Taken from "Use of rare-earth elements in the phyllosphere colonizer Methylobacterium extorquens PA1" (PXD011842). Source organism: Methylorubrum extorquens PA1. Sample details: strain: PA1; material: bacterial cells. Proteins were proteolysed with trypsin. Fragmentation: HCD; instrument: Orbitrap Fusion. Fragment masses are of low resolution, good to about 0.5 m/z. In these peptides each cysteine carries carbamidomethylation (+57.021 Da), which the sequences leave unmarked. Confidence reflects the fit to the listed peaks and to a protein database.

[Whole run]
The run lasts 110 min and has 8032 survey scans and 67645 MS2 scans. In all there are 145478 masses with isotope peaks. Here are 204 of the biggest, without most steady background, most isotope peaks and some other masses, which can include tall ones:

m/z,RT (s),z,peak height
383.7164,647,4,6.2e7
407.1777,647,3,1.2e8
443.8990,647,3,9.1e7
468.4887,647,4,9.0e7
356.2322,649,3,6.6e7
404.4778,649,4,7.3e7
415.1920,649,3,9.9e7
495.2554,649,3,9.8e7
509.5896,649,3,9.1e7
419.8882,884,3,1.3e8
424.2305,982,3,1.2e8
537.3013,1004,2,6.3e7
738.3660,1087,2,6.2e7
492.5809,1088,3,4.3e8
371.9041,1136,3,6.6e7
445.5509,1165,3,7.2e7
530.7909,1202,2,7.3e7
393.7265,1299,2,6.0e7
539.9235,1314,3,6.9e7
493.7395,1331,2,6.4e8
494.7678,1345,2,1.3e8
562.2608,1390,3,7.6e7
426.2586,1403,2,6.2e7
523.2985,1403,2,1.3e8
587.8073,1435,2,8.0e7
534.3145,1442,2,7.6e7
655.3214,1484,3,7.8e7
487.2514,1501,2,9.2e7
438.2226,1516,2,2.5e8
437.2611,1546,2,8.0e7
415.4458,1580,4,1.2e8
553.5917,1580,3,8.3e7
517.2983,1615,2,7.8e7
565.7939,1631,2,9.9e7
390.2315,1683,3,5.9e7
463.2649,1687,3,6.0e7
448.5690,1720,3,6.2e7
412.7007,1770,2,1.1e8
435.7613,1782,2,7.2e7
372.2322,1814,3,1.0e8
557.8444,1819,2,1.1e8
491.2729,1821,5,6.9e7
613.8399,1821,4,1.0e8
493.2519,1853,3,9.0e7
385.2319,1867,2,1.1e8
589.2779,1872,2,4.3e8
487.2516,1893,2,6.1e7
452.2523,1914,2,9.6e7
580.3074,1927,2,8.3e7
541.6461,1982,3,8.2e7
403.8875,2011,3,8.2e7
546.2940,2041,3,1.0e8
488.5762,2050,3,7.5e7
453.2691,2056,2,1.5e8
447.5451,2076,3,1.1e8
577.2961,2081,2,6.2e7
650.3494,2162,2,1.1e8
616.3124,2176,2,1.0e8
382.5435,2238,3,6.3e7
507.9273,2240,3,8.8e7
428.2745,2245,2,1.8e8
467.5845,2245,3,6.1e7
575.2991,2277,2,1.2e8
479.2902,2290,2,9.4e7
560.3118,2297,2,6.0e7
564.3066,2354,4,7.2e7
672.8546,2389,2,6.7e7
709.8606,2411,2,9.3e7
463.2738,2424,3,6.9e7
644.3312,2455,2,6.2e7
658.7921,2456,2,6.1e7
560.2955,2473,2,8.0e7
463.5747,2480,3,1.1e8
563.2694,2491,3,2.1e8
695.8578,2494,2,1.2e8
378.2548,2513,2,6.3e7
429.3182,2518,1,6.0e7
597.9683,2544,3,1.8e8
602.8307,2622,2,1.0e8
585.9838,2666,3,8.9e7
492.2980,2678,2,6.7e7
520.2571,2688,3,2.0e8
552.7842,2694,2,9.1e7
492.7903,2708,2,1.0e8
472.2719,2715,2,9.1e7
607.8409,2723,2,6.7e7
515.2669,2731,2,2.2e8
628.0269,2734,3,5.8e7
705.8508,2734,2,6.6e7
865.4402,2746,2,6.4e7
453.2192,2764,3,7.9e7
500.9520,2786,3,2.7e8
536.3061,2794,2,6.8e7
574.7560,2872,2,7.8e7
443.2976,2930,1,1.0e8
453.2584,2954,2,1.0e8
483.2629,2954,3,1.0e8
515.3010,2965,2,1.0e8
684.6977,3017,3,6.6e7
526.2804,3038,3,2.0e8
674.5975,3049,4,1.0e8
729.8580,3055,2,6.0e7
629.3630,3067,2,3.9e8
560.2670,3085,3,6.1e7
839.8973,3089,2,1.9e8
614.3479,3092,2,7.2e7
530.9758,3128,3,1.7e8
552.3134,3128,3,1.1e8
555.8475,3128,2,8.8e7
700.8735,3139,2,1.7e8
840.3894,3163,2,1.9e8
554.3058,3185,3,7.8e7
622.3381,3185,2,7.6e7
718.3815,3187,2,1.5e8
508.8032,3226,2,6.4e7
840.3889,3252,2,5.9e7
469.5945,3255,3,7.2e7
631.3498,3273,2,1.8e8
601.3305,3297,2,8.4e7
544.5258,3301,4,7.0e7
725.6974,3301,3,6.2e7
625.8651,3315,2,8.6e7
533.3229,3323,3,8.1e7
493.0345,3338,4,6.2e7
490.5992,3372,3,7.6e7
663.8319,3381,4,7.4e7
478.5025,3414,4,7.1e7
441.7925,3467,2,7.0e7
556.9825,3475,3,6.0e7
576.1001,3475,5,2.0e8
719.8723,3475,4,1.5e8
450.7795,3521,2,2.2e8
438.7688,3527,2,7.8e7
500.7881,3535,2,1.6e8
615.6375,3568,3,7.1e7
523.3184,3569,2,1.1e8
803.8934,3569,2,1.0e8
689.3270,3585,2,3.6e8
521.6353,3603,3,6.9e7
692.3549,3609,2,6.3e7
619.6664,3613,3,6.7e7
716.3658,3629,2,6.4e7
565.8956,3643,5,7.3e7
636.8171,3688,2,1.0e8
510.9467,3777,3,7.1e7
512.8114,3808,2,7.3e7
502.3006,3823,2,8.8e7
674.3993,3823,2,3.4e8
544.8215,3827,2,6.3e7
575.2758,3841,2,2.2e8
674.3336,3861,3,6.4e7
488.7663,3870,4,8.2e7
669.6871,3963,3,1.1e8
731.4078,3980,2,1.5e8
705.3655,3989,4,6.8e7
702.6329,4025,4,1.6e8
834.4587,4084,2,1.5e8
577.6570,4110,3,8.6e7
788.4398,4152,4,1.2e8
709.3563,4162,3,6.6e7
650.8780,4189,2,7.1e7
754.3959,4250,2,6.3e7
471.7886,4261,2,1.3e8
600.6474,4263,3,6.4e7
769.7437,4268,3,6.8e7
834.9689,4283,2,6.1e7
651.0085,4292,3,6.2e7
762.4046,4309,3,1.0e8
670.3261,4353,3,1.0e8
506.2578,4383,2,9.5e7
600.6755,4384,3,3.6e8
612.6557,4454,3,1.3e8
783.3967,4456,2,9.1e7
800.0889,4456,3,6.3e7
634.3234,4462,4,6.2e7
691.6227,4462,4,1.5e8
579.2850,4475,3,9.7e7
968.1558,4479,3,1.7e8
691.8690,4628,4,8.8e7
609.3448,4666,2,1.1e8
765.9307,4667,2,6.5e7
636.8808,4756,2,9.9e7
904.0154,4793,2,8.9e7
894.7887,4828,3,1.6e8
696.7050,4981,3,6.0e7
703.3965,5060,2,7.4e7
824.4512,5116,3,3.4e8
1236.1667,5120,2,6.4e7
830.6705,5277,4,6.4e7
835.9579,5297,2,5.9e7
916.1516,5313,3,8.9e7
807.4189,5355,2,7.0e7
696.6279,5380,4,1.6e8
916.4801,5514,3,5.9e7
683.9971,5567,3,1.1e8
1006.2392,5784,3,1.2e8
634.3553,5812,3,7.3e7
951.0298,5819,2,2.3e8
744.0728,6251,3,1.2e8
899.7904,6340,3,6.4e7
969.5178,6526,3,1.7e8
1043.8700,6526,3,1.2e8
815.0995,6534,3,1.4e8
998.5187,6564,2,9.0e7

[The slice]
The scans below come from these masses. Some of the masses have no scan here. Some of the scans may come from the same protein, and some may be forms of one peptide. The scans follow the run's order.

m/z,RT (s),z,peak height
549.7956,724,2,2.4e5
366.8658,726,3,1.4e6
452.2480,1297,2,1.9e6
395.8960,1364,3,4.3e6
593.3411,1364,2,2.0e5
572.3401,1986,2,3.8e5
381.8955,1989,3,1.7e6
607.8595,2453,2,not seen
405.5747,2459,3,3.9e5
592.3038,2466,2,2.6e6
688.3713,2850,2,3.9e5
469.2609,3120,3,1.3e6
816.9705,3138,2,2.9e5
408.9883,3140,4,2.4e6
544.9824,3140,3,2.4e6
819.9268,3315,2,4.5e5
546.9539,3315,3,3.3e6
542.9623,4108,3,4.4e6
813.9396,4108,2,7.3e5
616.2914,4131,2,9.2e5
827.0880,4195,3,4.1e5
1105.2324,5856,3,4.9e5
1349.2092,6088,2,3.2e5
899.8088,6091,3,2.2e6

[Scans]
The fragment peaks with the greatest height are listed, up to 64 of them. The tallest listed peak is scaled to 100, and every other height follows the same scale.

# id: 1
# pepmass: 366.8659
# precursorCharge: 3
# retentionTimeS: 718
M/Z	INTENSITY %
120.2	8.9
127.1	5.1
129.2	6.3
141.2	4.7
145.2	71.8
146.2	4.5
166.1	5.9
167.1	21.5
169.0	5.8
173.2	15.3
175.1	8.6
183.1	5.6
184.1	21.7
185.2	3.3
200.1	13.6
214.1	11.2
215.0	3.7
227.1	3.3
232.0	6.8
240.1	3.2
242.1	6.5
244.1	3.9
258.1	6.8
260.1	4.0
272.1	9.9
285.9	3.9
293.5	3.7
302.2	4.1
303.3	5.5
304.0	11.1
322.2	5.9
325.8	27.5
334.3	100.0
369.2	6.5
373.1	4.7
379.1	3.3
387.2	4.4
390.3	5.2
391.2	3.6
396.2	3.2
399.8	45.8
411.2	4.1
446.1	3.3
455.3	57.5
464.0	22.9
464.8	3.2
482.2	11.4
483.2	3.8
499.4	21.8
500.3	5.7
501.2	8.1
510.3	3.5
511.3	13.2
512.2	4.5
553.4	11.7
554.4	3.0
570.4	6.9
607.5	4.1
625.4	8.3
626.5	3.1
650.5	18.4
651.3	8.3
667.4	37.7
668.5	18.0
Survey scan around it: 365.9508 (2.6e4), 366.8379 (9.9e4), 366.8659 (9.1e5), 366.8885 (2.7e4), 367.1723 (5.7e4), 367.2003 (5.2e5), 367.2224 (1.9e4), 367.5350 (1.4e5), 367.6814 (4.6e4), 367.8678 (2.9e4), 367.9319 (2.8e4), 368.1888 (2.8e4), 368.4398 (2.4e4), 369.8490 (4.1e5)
Labelled peaks: {"175.1": "y1", "272.1": "y2", "499.4": "y4", "570.4": "y5", "667.4": "y6", "334.3": "y6++", "399.8": "y7++", "464.0": "y8++", "173.2": "b2", "553.4": "y5-NH3", "511.3": "b5-H2O", "145.2": "a2", "500.3": "y4 isotope", "554.4": "y5-NH3 isotope", "668.5": "y6 isotope"}
Candidate: TAQMPAARPR
Certainty: 99%
Other contenders: none

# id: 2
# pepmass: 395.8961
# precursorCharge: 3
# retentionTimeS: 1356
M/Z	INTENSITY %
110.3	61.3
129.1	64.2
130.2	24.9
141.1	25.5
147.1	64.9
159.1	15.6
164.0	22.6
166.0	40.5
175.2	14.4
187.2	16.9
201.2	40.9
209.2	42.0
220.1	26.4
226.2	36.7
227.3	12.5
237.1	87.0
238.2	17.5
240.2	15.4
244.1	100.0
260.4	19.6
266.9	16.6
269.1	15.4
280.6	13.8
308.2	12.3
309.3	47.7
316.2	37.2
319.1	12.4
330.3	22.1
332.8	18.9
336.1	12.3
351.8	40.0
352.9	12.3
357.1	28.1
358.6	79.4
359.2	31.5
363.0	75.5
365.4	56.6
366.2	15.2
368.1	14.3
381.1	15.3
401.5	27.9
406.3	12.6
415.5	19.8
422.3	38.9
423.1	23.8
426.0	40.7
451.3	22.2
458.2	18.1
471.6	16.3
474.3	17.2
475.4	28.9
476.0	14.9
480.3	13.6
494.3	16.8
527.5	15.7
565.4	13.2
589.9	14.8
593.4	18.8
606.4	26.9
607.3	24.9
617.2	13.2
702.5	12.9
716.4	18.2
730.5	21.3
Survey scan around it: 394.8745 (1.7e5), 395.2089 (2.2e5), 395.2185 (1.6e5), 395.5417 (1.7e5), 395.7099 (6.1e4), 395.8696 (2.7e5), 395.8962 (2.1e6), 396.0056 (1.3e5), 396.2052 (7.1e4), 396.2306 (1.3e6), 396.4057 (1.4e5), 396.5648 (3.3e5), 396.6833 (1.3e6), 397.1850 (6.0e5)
Labelled peaks: {"147.1": "y1", "244.1": "y2", "357.1": "y3", "332.8": "y6++", "426.0": "y8++", "475.4": "y9++", "363.0": "y10+++", "237.1": "b2", "336.1": "b3", "330.3": "b6++", "716.4": "b7", "358.6": "b7++", "415.5": "b8++", "129.1": "y1-H2O", "226.2": "y2-H2O", "209.2": "a2", "308.2": "a3", "110.3": "Imm-H"}
Candidate: VHVGEHGILPK
Certainty: 99%
Other contenders: none

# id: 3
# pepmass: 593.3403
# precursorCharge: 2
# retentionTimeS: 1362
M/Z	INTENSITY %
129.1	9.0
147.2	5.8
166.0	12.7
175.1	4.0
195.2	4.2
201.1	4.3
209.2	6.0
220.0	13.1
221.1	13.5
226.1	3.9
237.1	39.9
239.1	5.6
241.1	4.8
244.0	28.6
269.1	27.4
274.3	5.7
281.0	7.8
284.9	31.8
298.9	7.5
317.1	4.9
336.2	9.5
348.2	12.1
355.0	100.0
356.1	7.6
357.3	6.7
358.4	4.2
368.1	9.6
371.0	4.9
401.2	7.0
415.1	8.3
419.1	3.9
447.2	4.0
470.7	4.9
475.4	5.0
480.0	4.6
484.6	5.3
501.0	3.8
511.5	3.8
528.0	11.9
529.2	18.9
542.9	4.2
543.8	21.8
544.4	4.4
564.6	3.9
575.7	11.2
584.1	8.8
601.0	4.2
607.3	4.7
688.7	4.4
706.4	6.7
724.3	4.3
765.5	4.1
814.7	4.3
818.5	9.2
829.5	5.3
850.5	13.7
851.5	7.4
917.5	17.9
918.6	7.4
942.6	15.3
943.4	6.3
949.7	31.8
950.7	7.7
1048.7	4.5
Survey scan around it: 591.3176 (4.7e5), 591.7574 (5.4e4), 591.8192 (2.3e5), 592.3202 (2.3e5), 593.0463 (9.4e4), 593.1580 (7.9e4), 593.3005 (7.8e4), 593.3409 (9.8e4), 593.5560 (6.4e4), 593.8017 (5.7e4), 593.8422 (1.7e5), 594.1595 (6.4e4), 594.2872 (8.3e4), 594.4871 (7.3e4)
The same neutral mass as scan 2, at another charge and at about the same time. The peaks in common include that scan's b2, b3, y1, y2, y3 and y9++.
Labelled peaks: {"147.2": "y1", "244.0": "y2", "357.3": "y3", "850.5": "y8", "949.7": "y9", "475.4": "y9++", "543.8": "y10++", "237.1": "b2", "336.2": "b3", "829.5": "b8", "942.6": "b9", "129.1": "y1-H2O", "226.1": "y2-H2O", "209.2": "a2", "584.1": "precursor-H2O++", "851.5": "y8 isotope", "943.4": "b9 isotope", "950.7": "y9 isotope"}
Candidate: VHVGEHGILPK
Certainty: 98%
Other contenders: none

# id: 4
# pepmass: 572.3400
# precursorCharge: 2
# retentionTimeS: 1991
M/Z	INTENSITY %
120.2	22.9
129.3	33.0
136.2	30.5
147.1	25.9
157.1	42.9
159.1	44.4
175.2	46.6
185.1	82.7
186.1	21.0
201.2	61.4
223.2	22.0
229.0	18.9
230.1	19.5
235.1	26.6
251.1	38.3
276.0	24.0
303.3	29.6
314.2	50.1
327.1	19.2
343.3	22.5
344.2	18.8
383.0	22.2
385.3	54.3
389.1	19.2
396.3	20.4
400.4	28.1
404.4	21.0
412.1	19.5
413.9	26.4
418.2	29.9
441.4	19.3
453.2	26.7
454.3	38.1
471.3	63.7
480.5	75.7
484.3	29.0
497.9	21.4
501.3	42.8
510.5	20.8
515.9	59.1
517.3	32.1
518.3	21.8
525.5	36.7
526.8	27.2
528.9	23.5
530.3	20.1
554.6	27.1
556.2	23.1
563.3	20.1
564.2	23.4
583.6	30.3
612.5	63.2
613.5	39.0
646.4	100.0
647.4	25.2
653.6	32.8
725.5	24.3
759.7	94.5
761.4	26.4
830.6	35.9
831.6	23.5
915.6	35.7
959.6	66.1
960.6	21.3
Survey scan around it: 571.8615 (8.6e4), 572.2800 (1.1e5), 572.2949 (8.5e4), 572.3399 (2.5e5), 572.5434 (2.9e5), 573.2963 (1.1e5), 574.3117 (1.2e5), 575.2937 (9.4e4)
Labelled peaks: {"147.1": "y1", "303.3": "y2", "404.4": "y3", "517.3": "y4", "646.4": "y5", "759.7": "y6", "830.6": "y7", "959.6": "y8", "480.5": "y8++", "515.9": "y9++", "185.1": "b2", "314.2": "b3", "385.3": "b4", "157.1": "a2", "563.3": "precursor-H2O++", "647.4": "y5 isotope", "831.6": "y7 isotope", "960.6": "y8 isotope"}
Candidate: LAEAIELTRK
Certainty: 99%
Other contenders: none

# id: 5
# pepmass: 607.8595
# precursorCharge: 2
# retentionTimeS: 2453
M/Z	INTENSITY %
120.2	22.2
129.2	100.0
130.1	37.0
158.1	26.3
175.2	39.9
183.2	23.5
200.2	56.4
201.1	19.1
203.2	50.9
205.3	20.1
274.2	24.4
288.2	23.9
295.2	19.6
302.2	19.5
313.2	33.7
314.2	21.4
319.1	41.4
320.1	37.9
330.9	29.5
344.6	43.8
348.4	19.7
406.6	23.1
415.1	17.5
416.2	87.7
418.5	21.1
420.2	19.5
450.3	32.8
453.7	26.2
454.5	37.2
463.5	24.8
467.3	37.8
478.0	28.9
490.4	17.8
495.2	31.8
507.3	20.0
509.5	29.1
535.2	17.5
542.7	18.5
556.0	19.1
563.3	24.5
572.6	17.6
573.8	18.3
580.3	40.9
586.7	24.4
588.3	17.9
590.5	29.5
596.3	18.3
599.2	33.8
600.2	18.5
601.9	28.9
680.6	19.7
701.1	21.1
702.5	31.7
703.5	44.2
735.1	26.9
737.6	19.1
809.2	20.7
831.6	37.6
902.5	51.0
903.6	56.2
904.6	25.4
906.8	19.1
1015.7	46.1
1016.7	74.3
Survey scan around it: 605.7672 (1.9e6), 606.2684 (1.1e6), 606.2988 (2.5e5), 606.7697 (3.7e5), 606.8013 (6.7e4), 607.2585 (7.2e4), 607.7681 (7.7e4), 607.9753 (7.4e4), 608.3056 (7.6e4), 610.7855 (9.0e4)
Labelled peaks: {"175.2": "y1", "702.5": "y6", "831.6": "y7", "902.5": "y8", "1015.7": "y9", "572.6": "y10++", "200.2": "b2", "313.2": "b3", "158.1": "y1-NH3", "183.2": "b2-NH3", "295.2": "b3-H2O", "599.2": "precursor-H2O++"}
Candidate: AKLAEAIELTR
Certainty: 99%
Other contenders: none

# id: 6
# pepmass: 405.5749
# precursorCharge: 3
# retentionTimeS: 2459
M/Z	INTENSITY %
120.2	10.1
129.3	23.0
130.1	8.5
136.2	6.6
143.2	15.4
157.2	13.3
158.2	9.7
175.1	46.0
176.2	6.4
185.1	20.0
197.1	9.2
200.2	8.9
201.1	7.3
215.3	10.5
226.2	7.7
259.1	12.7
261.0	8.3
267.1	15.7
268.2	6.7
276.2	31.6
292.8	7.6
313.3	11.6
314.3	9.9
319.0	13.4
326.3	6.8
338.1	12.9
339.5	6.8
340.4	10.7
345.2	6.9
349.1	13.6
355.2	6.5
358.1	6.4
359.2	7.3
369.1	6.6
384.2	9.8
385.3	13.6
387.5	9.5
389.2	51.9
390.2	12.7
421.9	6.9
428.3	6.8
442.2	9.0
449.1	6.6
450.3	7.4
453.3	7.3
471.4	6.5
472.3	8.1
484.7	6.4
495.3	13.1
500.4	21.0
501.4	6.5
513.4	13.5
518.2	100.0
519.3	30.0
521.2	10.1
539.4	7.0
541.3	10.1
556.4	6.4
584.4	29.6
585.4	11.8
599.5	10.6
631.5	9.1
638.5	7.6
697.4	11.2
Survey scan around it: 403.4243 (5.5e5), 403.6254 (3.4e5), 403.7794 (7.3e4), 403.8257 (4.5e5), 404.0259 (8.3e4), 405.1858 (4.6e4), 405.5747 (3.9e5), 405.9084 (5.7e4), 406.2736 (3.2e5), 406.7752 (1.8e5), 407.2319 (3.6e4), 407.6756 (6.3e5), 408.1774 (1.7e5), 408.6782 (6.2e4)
Same neutral mass as scan 5, in a different charge state and at about the same time. Recurring here: scan 5's b2, b3 and y1.
Labelled peaks: {"175.1": "y1", "276.2": "y2", "389.2": "y3", "518.2": "y4", "631.5": "y5", "200.2": "b2", "313.3": "b3", "384.2": "b4", "513.4": "b5", "584.4": "b6", "292.8": "b6++", "697.4": "b7", "349.1": "b7++", "495.3": "b5-H2O", "157.2": "b3++ or y1-H2O", "390.2": "y3 isotope", "519.3": "y4 isotope", "585.4": "b6 isotope"}
Candidate: AKLAEAIELTR
Certainty: 99%
Other contenders: none

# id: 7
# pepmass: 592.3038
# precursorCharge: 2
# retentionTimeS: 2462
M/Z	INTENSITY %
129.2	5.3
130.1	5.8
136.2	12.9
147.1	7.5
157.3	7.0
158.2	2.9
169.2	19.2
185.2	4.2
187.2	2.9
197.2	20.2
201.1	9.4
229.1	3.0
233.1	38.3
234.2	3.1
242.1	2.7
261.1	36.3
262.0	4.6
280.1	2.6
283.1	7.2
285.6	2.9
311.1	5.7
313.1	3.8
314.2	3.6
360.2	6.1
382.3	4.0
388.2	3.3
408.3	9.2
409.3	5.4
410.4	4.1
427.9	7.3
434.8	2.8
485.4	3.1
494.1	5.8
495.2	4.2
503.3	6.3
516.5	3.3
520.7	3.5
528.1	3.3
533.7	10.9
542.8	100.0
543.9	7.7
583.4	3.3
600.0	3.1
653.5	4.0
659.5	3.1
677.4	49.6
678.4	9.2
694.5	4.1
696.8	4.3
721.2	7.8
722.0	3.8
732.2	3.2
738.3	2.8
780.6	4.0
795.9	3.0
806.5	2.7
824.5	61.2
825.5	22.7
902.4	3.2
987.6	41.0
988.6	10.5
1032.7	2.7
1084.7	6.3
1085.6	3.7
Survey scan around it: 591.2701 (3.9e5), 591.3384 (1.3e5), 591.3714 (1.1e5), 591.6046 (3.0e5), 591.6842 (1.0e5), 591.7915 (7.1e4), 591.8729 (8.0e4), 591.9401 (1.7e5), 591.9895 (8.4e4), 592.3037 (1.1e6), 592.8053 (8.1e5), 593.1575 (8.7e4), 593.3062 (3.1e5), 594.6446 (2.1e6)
Labelled peaks: {"147.1": "y1", "503.3": "y5", "677.4": "y7", "824.5": "y8", "987.6": "y9", "1084.7": "y10", "542.8": "y10++", "197.2": "b2", "360.2": "b3", "738.3": "b7", "129.2": "y1-H2O", "130.1": "y1-NH3", "659.5": "y7-H2O", "806.5": "y8-H2O", "169.2": "a2", "583.4": "precursor-H2O++", "136.2": "Imm-Y", "678.4": "y7 isotope", "825.5": "y8 isotope", "988.6": "y9 isotope", "1085.6": "y10 isotope"}
Candidate: VPYFSSGPTTK
Certainty: 99%
Other contenders: none

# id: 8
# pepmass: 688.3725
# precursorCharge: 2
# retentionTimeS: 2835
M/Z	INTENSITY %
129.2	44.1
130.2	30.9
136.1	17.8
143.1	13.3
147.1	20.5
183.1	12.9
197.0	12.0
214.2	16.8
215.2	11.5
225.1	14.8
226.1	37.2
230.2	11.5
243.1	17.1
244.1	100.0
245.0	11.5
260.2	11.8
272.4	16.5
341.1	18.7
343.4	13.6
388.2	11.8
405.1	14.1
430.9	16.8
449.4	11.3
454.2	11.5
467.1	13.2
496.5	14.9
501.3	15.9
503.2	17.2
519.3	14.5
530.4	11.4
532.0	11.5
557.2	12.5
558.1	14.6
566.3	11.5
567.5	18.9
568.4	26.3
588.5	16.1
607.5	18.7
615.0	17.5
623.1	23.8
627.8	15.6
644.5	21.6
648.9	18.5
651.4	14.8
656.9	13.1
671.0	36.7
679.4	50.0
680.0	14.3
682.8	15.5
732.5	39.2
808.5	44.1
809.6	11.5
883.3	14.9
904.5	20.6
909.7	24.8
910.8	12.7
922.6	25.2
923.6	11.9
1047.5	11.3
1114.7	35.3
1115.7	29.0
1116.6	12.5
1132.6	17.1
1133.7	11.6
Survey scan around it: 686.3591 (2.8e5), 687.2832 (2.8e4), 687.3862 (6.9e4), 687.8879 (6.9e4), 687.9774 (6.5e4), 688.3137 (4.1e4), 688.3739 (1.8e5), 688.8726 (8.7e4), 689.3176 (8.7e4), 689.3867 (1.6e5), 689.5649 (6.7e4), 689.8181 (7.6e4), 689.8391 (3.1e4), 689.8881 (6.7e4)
Labelled peaks: {"147.1": "y1", "244.1": "y2", "454.2": "y4", "808.5": "y7", "567.5": "y10++", "243.1": "b2", "568.4": "b5", "1132.6": "b10", "226.1": "y2-H2O", "225.1": "b2-H2O", "679.4": "precursor-H2O++", "809.6": "y7 isotope"}
Candidate: LESHTPAWPIPK
Certainty: 99%
Other contenders: none

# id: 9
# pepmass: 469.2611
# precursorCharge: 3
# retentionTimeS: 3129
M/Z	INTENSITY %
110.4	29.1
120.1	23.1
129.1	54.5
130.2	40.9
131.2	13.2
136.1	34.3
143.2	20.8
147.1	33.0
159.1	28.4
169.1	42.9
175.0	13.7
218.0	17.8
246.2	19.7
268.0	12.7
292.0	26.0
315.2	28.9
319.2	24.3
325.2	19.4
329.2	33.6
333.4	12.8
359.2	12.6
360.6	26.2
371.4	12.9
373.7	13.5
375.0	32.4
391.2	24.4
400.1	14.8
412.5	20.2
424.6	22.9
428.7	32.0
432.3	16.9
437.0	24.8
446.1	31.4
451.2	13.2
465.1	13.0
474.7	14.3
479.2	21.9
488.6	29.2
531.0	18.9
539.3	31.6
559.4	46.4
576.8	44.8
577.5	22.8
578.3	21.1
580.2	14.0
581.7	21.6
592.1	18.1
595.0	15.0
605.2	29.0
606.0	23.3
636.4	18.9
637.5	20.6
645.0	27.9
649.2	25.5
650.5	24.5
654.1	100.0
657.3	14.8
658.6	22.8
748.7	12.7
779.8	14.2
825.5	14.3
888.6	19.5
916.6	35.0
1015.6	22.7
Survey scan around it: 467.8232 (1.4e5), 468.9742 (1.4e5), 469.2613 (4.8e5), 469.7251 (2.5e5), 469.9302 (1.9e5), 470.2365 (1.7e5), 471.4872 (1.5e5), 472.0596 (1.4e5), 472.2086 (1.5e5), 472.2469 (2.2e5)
Labelled peaks: {"147.1": "y1", "246.2": "y2", "159.1": "y3++", "446.1": "y4", "559.4": "y5", "658.6": "y6", "916.6": "y8", "1015.6": "y9", "576.8": "y10++", "605.2": "y11++", "654.1": "y12++", "391.2": "b4", "375.0": "b7++", "424.6": "b8++", "129.1": "y1-H2O", "169.1": "a2"}
Candidate: VPGHVEEVLEAVK
Certainty: 99%
Other contenders: none

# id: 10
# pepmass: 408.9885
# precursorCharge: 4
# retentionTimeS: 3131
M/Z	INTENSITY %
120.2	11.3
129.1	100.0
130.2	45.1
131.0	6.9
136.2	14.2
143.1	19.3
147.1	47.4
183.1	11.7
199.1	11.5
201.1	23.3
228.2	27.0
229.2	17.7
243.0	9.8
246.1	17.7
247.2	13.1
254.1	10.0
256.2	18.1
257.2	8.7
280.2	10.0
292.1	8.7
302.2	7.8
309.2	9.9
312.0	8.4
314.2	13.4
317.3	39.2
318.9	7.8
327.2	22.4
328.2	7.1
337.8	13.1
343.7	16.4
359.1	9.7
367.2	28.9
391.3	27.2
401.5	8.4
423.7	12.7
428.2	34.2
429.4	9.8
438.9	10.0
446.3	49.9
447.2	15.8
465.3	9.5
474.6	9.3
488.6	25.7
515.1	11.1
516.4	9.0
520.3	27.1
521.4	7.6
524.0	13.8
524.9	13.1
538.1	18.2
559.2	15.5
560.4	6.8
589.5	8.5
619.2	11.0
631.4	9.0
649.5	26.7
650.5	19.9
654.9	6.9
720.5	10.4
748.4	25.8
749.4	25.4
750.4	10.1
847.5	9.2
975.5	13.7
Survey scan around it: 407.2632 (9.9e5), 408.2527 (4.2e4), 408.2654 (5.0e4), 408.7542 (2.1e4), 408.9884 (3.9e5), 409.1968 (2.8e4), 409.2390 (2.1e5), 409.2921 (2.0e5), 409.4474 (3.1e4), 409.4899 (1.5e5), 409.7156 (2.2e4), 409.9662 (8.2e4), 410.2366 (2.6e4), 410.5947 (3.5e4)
Compared with scan 9, the neutral mass is about 227.16 Da heavier. The peaks in common include scan 9's y1, y2, y4 and y5. Moved by the same mass, divided by the ion's charge: scan 9's b7++ to 488.6 (b9++ here), b8++ to 538.1 (b10++ here).
Labelled peaks: {"147.1": "y1", "246.1": "y2", "317.3": "y3", "446.3": "y4", "559.2": "y5", "280.2": "y5++", "228.2": "b2", "327.2": "b3", "423.7": "b8++", "975.5": "b9", "488.6": "b9++", "538.1": "b10++", "129.1": "y1-H2O", "428.2": "y4-H2O", "309.2": "b3-H2O", "359.1": "b7++ or b10+++", "429.4": "y4-H2O isotope", "447.2": "y4 isotope", "560.4": "y5 isotope"}
Candidate: VKVPGHVEEVLEAVK
Certainty: 99%
Other contenders: none

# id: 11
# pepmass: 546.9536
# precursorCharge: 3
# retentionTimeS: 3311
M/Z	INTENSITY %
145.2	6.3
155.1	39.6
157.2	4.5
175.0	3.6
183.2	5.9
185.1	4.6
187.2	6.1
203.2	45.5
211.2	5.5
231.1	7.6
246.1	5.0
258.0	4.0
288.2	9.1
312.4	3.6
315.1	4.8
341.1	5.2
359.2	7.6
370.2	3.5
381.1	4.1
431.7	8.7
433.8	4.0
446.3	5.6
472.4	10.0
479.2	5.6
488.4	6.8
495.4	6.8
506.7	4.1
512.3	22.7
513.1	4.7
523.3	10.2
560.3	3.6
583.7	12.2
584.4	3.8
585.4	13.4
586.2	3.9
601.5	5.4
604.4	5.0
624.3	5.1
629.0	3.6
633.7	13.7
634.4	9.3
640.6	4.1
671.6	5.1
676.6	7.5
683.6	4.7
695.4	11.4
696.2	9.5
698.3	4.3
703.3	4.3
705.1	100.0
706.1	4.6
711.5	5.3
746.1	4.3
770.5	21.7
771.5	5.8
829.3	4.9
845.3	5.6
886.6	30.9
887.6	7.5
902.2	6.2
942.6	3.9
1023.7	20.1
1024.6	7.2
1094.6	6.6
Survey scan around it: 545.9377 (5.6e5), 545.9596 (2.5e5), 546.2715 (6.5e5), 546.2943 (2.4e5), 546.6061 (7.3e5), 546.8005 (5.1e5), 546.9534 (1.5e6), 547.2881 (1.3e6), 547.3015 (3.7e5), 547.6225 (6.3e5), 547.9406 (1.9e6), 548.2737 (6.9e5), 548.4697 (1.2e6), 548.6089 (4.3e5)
Labelled peaks: {"359.2": "y3", "472.4": "y4", "585.4": "y5", "886.6": "y8", "1023.7": "y9", "512.3": "y9++", "1094.6": "y10", "583.7": "y11++", "676.6": "y13++", "705.1": "y14++", "770.5": "y15++", "231.1": "b2", "288.2": "b3", "584.4": "b12++", "157.2": "y1-H2O", "696.2": "y14-H2O++", "203.2": "a2", "586.2": "y5 isotope", "887.6": "y8 isotope", "1024.6": "y9 isotope"}
Candidate: VMGGEAAHGMLILSPR
Certainty: 99%
Other contenders: none

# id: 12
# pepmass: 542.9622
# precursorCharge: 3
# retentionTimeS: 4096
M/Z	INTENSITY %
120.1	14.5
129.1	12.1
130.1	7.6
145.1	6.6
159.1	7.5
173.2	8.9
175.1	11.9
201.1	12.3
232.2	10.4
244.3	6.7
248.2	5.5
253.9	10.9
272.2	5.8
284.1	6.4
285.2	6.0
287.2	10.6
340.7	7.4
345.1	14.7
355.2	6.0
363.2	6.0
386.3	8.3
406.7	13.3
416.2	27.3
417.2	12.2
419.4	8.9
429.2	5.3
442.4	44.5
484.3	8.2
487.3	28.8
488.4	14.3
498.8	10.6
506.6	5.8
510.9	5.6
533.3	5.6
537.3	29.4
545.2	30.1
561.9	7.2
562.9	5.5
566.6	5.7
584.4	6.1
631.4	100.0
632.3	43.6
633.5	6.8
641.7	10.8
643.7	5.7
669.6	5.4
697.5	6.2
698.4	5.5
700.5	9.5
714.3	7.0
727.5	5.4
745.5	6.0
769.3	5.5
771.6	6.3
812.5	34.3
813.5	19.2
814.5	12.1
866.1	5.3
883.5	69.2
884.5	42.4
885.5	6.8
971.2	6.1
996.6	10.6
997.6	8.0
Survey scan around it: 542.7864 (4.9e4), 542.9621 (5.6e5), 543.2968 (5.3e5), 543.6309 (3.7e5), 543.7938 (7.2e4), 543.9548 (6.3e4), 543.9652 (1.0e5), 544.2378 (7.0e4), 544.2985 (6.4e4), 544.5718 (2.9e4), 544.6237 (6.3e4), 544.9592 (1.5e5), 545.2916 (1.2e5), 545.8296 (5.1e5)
Labelled peaks: {"175.1": "y1", "232.2": "y2", "345.1": "y3", "173.2": "y3++", "416.2": "y4", "487.3": "y5", "244.3": "y5++", "631.4": "y7", "253.9": "b2", "584.4": "b5", "697.5": "b6", "812.5": "b7", "406.7": "b7++", "883.5": "b8", "442.4": "b8++", "996.6": "b9", "498.8": "b9++", "641.7": "b13++", "129.1": "a1", "537.3": "precursor-H2O+++", "159.1": "Imm-W", "632.3": "y7 isotope", "813.5": "b7 isotope", "884.5": "b8 isotope", "997.6": "b9 isotope"}
Candidate: RPGWSLDALSGAALGR
Certainty: 99%
Other contenders: none

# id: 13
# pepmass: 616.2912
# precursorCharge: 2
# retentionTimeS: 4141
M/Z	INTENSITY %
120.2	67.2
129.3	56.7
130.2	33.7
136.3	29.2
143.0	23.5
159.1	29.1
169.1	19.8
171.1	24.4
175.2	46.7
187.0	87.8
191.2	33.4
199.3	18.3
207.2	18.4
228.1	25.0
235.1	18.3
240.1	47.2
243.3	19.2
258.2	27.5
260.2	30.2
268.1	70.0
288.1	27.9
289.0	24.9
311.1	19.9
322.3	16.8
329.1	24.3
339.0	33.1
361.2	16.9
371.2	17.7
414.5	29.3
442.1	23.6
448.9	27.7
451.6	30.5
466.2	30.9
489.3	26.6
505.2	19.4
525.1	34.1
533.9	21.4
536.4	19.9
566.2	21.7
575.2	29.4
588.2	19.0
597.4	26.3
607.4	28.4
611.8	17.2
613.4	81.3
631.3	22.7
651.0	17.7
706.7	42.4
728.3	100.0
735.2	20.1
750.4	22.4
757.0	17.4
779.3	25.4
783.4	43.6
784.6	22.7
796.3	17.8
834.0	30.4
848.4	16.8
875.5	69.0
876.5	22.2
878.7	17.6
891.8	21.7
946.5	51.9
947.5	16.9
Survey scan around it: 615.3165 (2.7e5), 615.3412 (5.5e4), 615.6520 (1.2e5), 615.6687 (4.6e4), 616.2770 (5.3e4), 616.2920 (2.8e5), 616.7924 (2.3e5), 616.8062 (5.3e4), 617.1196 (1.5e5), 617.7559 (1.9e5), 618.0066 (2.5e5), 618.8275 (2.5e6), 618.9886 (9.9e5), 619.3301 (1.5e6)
Labelled peaks: {"175.2": "y1", "466.2": "y4", "613.4": "y5", "728.3": "y6", "875.5": "y7", "946.5": "y8", "187.0": "b2", "169.1": "b2-H2O", "159.1": "a2", "258.2": "a3", "607.4": "precursor-H2O++", "120.2": "Imm-F", "136.3": "Imm-Y", "947.5": "y8 isotope"}
Candidate: EGVAFDFGAYR
Certainty: 99%
Other contenders: none

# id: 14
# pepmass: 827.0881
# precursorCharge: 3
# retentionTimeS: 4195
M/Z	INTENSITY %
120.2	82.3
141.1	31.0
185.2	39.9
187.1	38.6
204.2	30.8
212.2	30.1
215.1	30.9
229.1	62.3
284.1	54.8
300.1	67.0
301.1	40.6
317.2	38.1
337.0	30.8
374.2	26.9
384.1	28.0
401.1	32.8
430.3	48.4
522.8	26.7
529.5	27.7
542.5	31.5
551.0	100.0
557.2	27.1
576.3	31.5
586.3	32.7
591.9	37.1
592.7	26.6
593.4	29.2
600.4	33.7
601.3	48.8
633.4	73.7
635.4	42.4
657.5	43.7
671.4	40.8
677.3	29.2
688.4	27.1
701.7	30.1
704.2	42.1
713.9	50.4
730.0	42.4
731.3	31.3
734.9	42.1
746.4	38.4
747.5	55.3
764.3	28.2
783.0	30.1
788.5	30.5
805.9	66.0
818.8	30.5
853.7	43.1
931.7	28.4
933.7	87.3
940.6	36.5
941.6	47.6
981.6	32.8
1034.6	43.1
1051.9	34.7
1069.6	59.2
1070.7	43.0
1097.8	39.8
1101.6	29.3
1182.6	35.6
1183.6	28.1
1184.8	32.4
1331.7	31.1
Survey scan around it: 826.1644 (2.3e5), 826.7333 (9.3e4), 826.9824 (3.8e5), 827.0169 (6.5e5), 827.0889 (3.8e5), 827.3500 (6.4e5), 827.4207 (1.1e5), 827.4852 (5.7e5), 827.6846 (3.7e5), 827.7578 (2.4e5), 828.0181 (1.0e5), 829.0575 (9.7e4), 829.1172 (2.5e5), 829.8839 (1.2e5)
Labelled peaks: {"576.3": "y6", "633.4": "y7", "747.5": "y8", "1034.6": "y10", "229.1": "b2", "300.1": "b3", "551.0": "b10++", "600.4": "b11++", "374.2": "y4 or y8++", "120.2": "Imm-F"}
Candidate: LDAIDTKNNDVVFTWNGTTAGVK
Certainty: 99%
Other contenders: none

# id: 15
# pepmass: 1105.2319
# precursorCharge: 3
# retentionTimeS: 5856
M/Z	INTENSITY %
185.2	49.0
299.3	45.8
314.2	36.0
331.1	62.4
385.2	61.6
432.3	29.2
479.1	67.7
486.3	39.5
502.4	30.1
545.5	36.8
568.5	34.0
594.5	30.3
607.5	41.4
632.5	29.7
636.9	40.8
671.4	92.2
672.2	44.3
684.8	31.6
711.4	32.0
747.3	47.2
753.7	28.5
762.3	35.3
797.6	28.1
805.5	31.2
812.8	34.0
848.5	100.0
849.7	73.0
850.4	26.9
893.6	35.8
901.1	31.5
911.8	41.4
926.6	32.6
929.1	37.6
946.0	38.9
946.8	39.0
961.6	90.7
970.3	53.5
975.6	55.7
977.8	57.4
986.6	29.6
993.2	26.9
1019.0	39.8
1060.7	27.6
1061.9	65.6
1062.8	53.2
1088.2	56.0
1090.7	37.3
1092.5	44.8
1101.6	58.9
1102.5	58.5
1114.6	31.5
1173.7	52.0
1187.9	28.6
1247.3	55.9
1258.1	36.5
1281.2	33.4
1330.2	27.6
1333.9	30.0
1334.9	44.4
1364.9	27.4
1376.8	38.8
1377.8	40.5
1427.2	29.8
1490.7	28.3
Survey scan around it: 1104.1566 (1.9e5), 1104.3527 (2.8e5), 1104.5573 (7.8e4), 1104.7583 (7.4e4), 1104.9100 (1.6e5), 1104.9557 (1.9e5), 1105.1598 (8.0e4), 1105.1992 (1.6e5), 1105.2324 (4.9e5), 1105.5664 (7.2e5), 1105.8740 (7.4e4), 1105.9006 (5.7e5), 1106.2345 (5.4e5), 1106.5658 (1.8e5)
Labelled peaks: {"331.1": "y3", "545.5": "y5", "632.5": "y6", "747.3": "y7", "848.5": "y8", "961.6": "y9", "1060.7": "y10", "1173.7": "y11", "1333.9": "y12", "385.2": "b3", "975.6": "b9", "1090.7": "b10", "594.5": "b11++", "805.5": "b15++ or b7"}
Candidate: TPWIGHLAVDPATYSNTGVCLVITDSDVLAK
Certainty: 99%
Other contenders: none

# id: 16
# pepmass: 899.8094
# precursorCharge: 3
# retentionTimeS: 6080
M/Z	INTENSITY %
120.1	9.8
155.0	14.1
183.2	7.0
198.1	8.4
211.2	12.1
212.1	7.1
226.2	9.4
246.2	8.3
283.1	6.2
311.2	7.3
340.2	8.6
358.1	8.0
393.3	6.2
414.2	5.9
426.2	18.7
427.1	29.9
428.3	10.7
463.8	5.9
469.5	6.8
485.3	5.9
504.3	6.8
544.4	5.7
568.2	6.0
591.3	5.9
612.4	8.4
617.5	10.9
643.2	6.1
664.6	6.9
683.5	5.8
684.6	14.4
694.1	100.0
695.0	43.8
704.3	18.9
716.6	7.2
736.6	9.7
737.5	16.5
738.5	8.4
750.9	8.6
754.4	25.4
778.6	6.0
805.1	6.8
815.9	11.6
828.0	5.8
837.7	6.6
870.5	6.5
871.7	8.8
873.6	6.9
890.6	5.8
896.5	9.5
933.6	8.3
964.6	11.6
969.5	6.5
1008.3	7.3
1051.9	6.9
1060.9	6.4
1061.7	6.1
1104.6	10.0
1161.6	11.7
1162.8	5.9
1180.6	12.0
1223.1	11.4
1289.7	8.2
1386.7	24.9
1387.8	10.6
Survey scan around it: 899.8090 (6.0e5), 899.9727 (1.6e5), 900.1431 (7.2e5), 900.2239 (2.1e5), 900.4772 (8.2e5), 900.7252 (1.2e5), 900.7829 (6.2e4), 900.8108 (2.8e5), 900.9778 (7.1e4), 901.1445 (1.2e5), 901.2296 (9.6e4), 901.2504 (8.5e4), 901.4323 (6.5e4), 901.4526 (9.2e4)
Labelled peaks: {"504.3": "y4", "704.3": "y6", "1104.6": "y10", "1161.6": "y11", "1289.7": "y13", "1386.7": "y14", "694.1": "y14++", "1008.3": "y20++", "211.2": "b2", "340.2": "b3", "612.4": "b6", "754.4": "b8", "426.2": "b9++", "964.6": "b10", "890.6": "b19++", "1180.6": "b12-H2O", "183.2": "a2", "120.1": "Imm-F", "1387.8": "y14 isotope"}
Candidate: PLETGNAAPLFSLPGAGGETISLESLR
Certainty: 99%
Other contenders: none

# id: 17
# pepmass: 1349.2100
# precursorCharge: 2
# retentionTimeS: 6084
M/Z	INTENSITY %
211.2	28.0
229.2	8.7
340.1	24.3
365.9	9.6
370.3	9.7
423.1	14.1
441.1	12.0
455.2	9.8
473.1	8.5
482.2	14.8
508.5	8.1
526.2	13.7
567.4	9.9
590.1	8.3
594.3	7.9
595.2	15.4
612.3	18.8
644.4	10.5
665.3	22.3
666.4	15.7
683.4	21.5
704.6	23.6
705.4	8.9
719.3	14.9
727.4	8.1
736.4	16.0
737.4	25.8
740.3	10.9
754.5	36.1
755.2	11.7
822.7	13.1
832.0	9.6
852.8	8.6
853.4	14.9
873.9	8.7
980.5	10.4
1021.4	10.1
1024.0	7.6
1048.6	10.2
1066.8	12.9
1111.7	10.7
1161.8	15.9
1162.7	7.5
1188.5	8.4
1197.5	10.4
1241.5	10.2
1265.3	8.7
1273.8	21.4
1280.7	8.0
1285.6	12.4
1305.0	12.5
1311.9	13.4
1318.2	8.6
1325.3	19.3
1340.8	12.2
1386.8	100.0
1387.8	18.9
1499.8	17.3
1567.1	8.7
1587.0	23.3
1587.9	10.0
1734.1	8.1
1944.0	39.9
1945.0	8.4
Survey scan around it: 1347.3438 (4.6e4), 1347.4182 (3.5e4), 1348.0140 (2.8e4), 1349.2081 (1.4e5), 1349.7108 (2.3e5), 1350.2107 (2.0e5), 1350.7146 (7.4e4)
Same neutral mass as scan 16, at another charge and at about the same time. Shared peaks include that scan's b2, b3, b6, b8, y6, y11 and y14.
Labelled peaks: {"704.6": "y6", "1161.8": "y11", "1386.8": "y14", "1499.8": "y15", "1587.0": "y16", "1734.1": "y17", "1944.0": "y19", "211.2": "b2", "340.1": "b3", "441.1": "b4", "612.3": "b6", "683.4": "b7", "754.5": "b8", "1111.7": "b11", "1311.9": "b13", "423.1": "b4-H2O", "594.3": "b6-H2O", "595.2": "b6-NH3", "665.3": "b7-H2O", "736.4": "b8-H2O", "737.4": "b8-NH3", "1162.7": "y11 isotope", "1387.8": "y14 isotope", "1587.9": "y16 isotope", "1945.0": "y19 isotope"}
Candidate: PLETGNAAPLFSLPGAGGETISLESLR
Certainty: 90%
Other contenders: none

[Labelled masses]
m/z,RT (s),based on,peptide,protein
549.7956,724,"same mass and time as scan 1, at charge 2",TAQMPAARPR,serC
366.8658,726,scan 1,TAQMPAARPR,serC
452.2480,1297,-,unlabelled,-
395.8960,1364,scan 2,VHVGEHGILPK,serC
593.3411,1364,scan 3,VHVGEHGILPK,serC
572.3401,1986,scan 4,LAEAIELTRK,serC
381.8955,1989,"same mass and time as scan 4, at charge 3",LAEAIELTRK,serC
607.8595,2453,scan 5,AKLAEAIELTR,serC
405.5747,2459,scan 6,AKLAEAIELTR,serC
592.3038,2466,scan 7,VPYFSSGPTTK,serC
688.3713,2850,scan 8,LESHTPAWPIPK,serC
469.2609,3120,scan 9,VPGHVEEVLEAVK,thioredoxin-dependent peroxiredoxin (A0AAX3W9H2)
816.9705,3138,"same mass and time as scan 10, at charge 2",VKVPGHVEEVLEAVK,thioredoxin-dependent peroxiredoxin (A0AAX3W9H2)
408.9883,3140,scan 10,VKVPGHVEEVLEAVK,thioredoxin-dependent peroxiredoxin (A0AAX3W9H2)
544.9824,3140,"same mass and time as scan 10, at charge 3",VKVPGHVEEVLEAVK,thioredoxin-dependent peroxiredoxin (A0AAX3W9H2)
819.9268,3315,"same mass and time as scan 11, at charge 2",VMGGEAAHGMLILSPR,serC
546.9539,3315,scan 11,VMGGEAAHGMLILSPR,serC
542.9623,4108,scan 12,RPGWSLDALSGAALGR,serC
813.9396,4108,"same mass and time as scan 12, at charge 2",RPGWSLDALSGAALGR,serC
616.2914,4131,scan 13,EGVAFDFGAYR,serC
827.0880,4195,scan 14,LDAIDTKNNDVVFTWNGTTAGVK,serC
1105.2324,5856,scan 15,TPWIGHLAVDPATYSNTGVCLVITDSDVLAK,serC
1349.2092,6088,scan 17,PLETGNAAPLFSLPGAGGETISLESLR,thioredoxin-dependent peroxiredoxin (A0AAX3W9H2)
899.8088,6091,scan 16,PLETGNAAPLFSLPGAGGETISLESLR,thioredoxin-dependent peroxiredoxin (A0AAX3W9H2)

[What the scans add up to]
- Scans 1, 2, 3, 4, 5, 6, 7, 8, 11, 12, 13, 14 and 15: 11 peptides of phosphoserine transaminase (serC, A0A1P8QX17, Methylorubrum extorquens). These scans cover residues 2-38, 47-58, 118-151, 194-209, 214-225, 290-320 and 339-349 of its 391 residues.
- Scans 9, 10, 16 and 17: 3 peptides of thioredoxin-dependent peroxiredoxin (KEC54_16610, A0AAX3W9H2, Methylorubrum extorquens). These scans cover residues 2-28 and 138-152 of its 155 residues.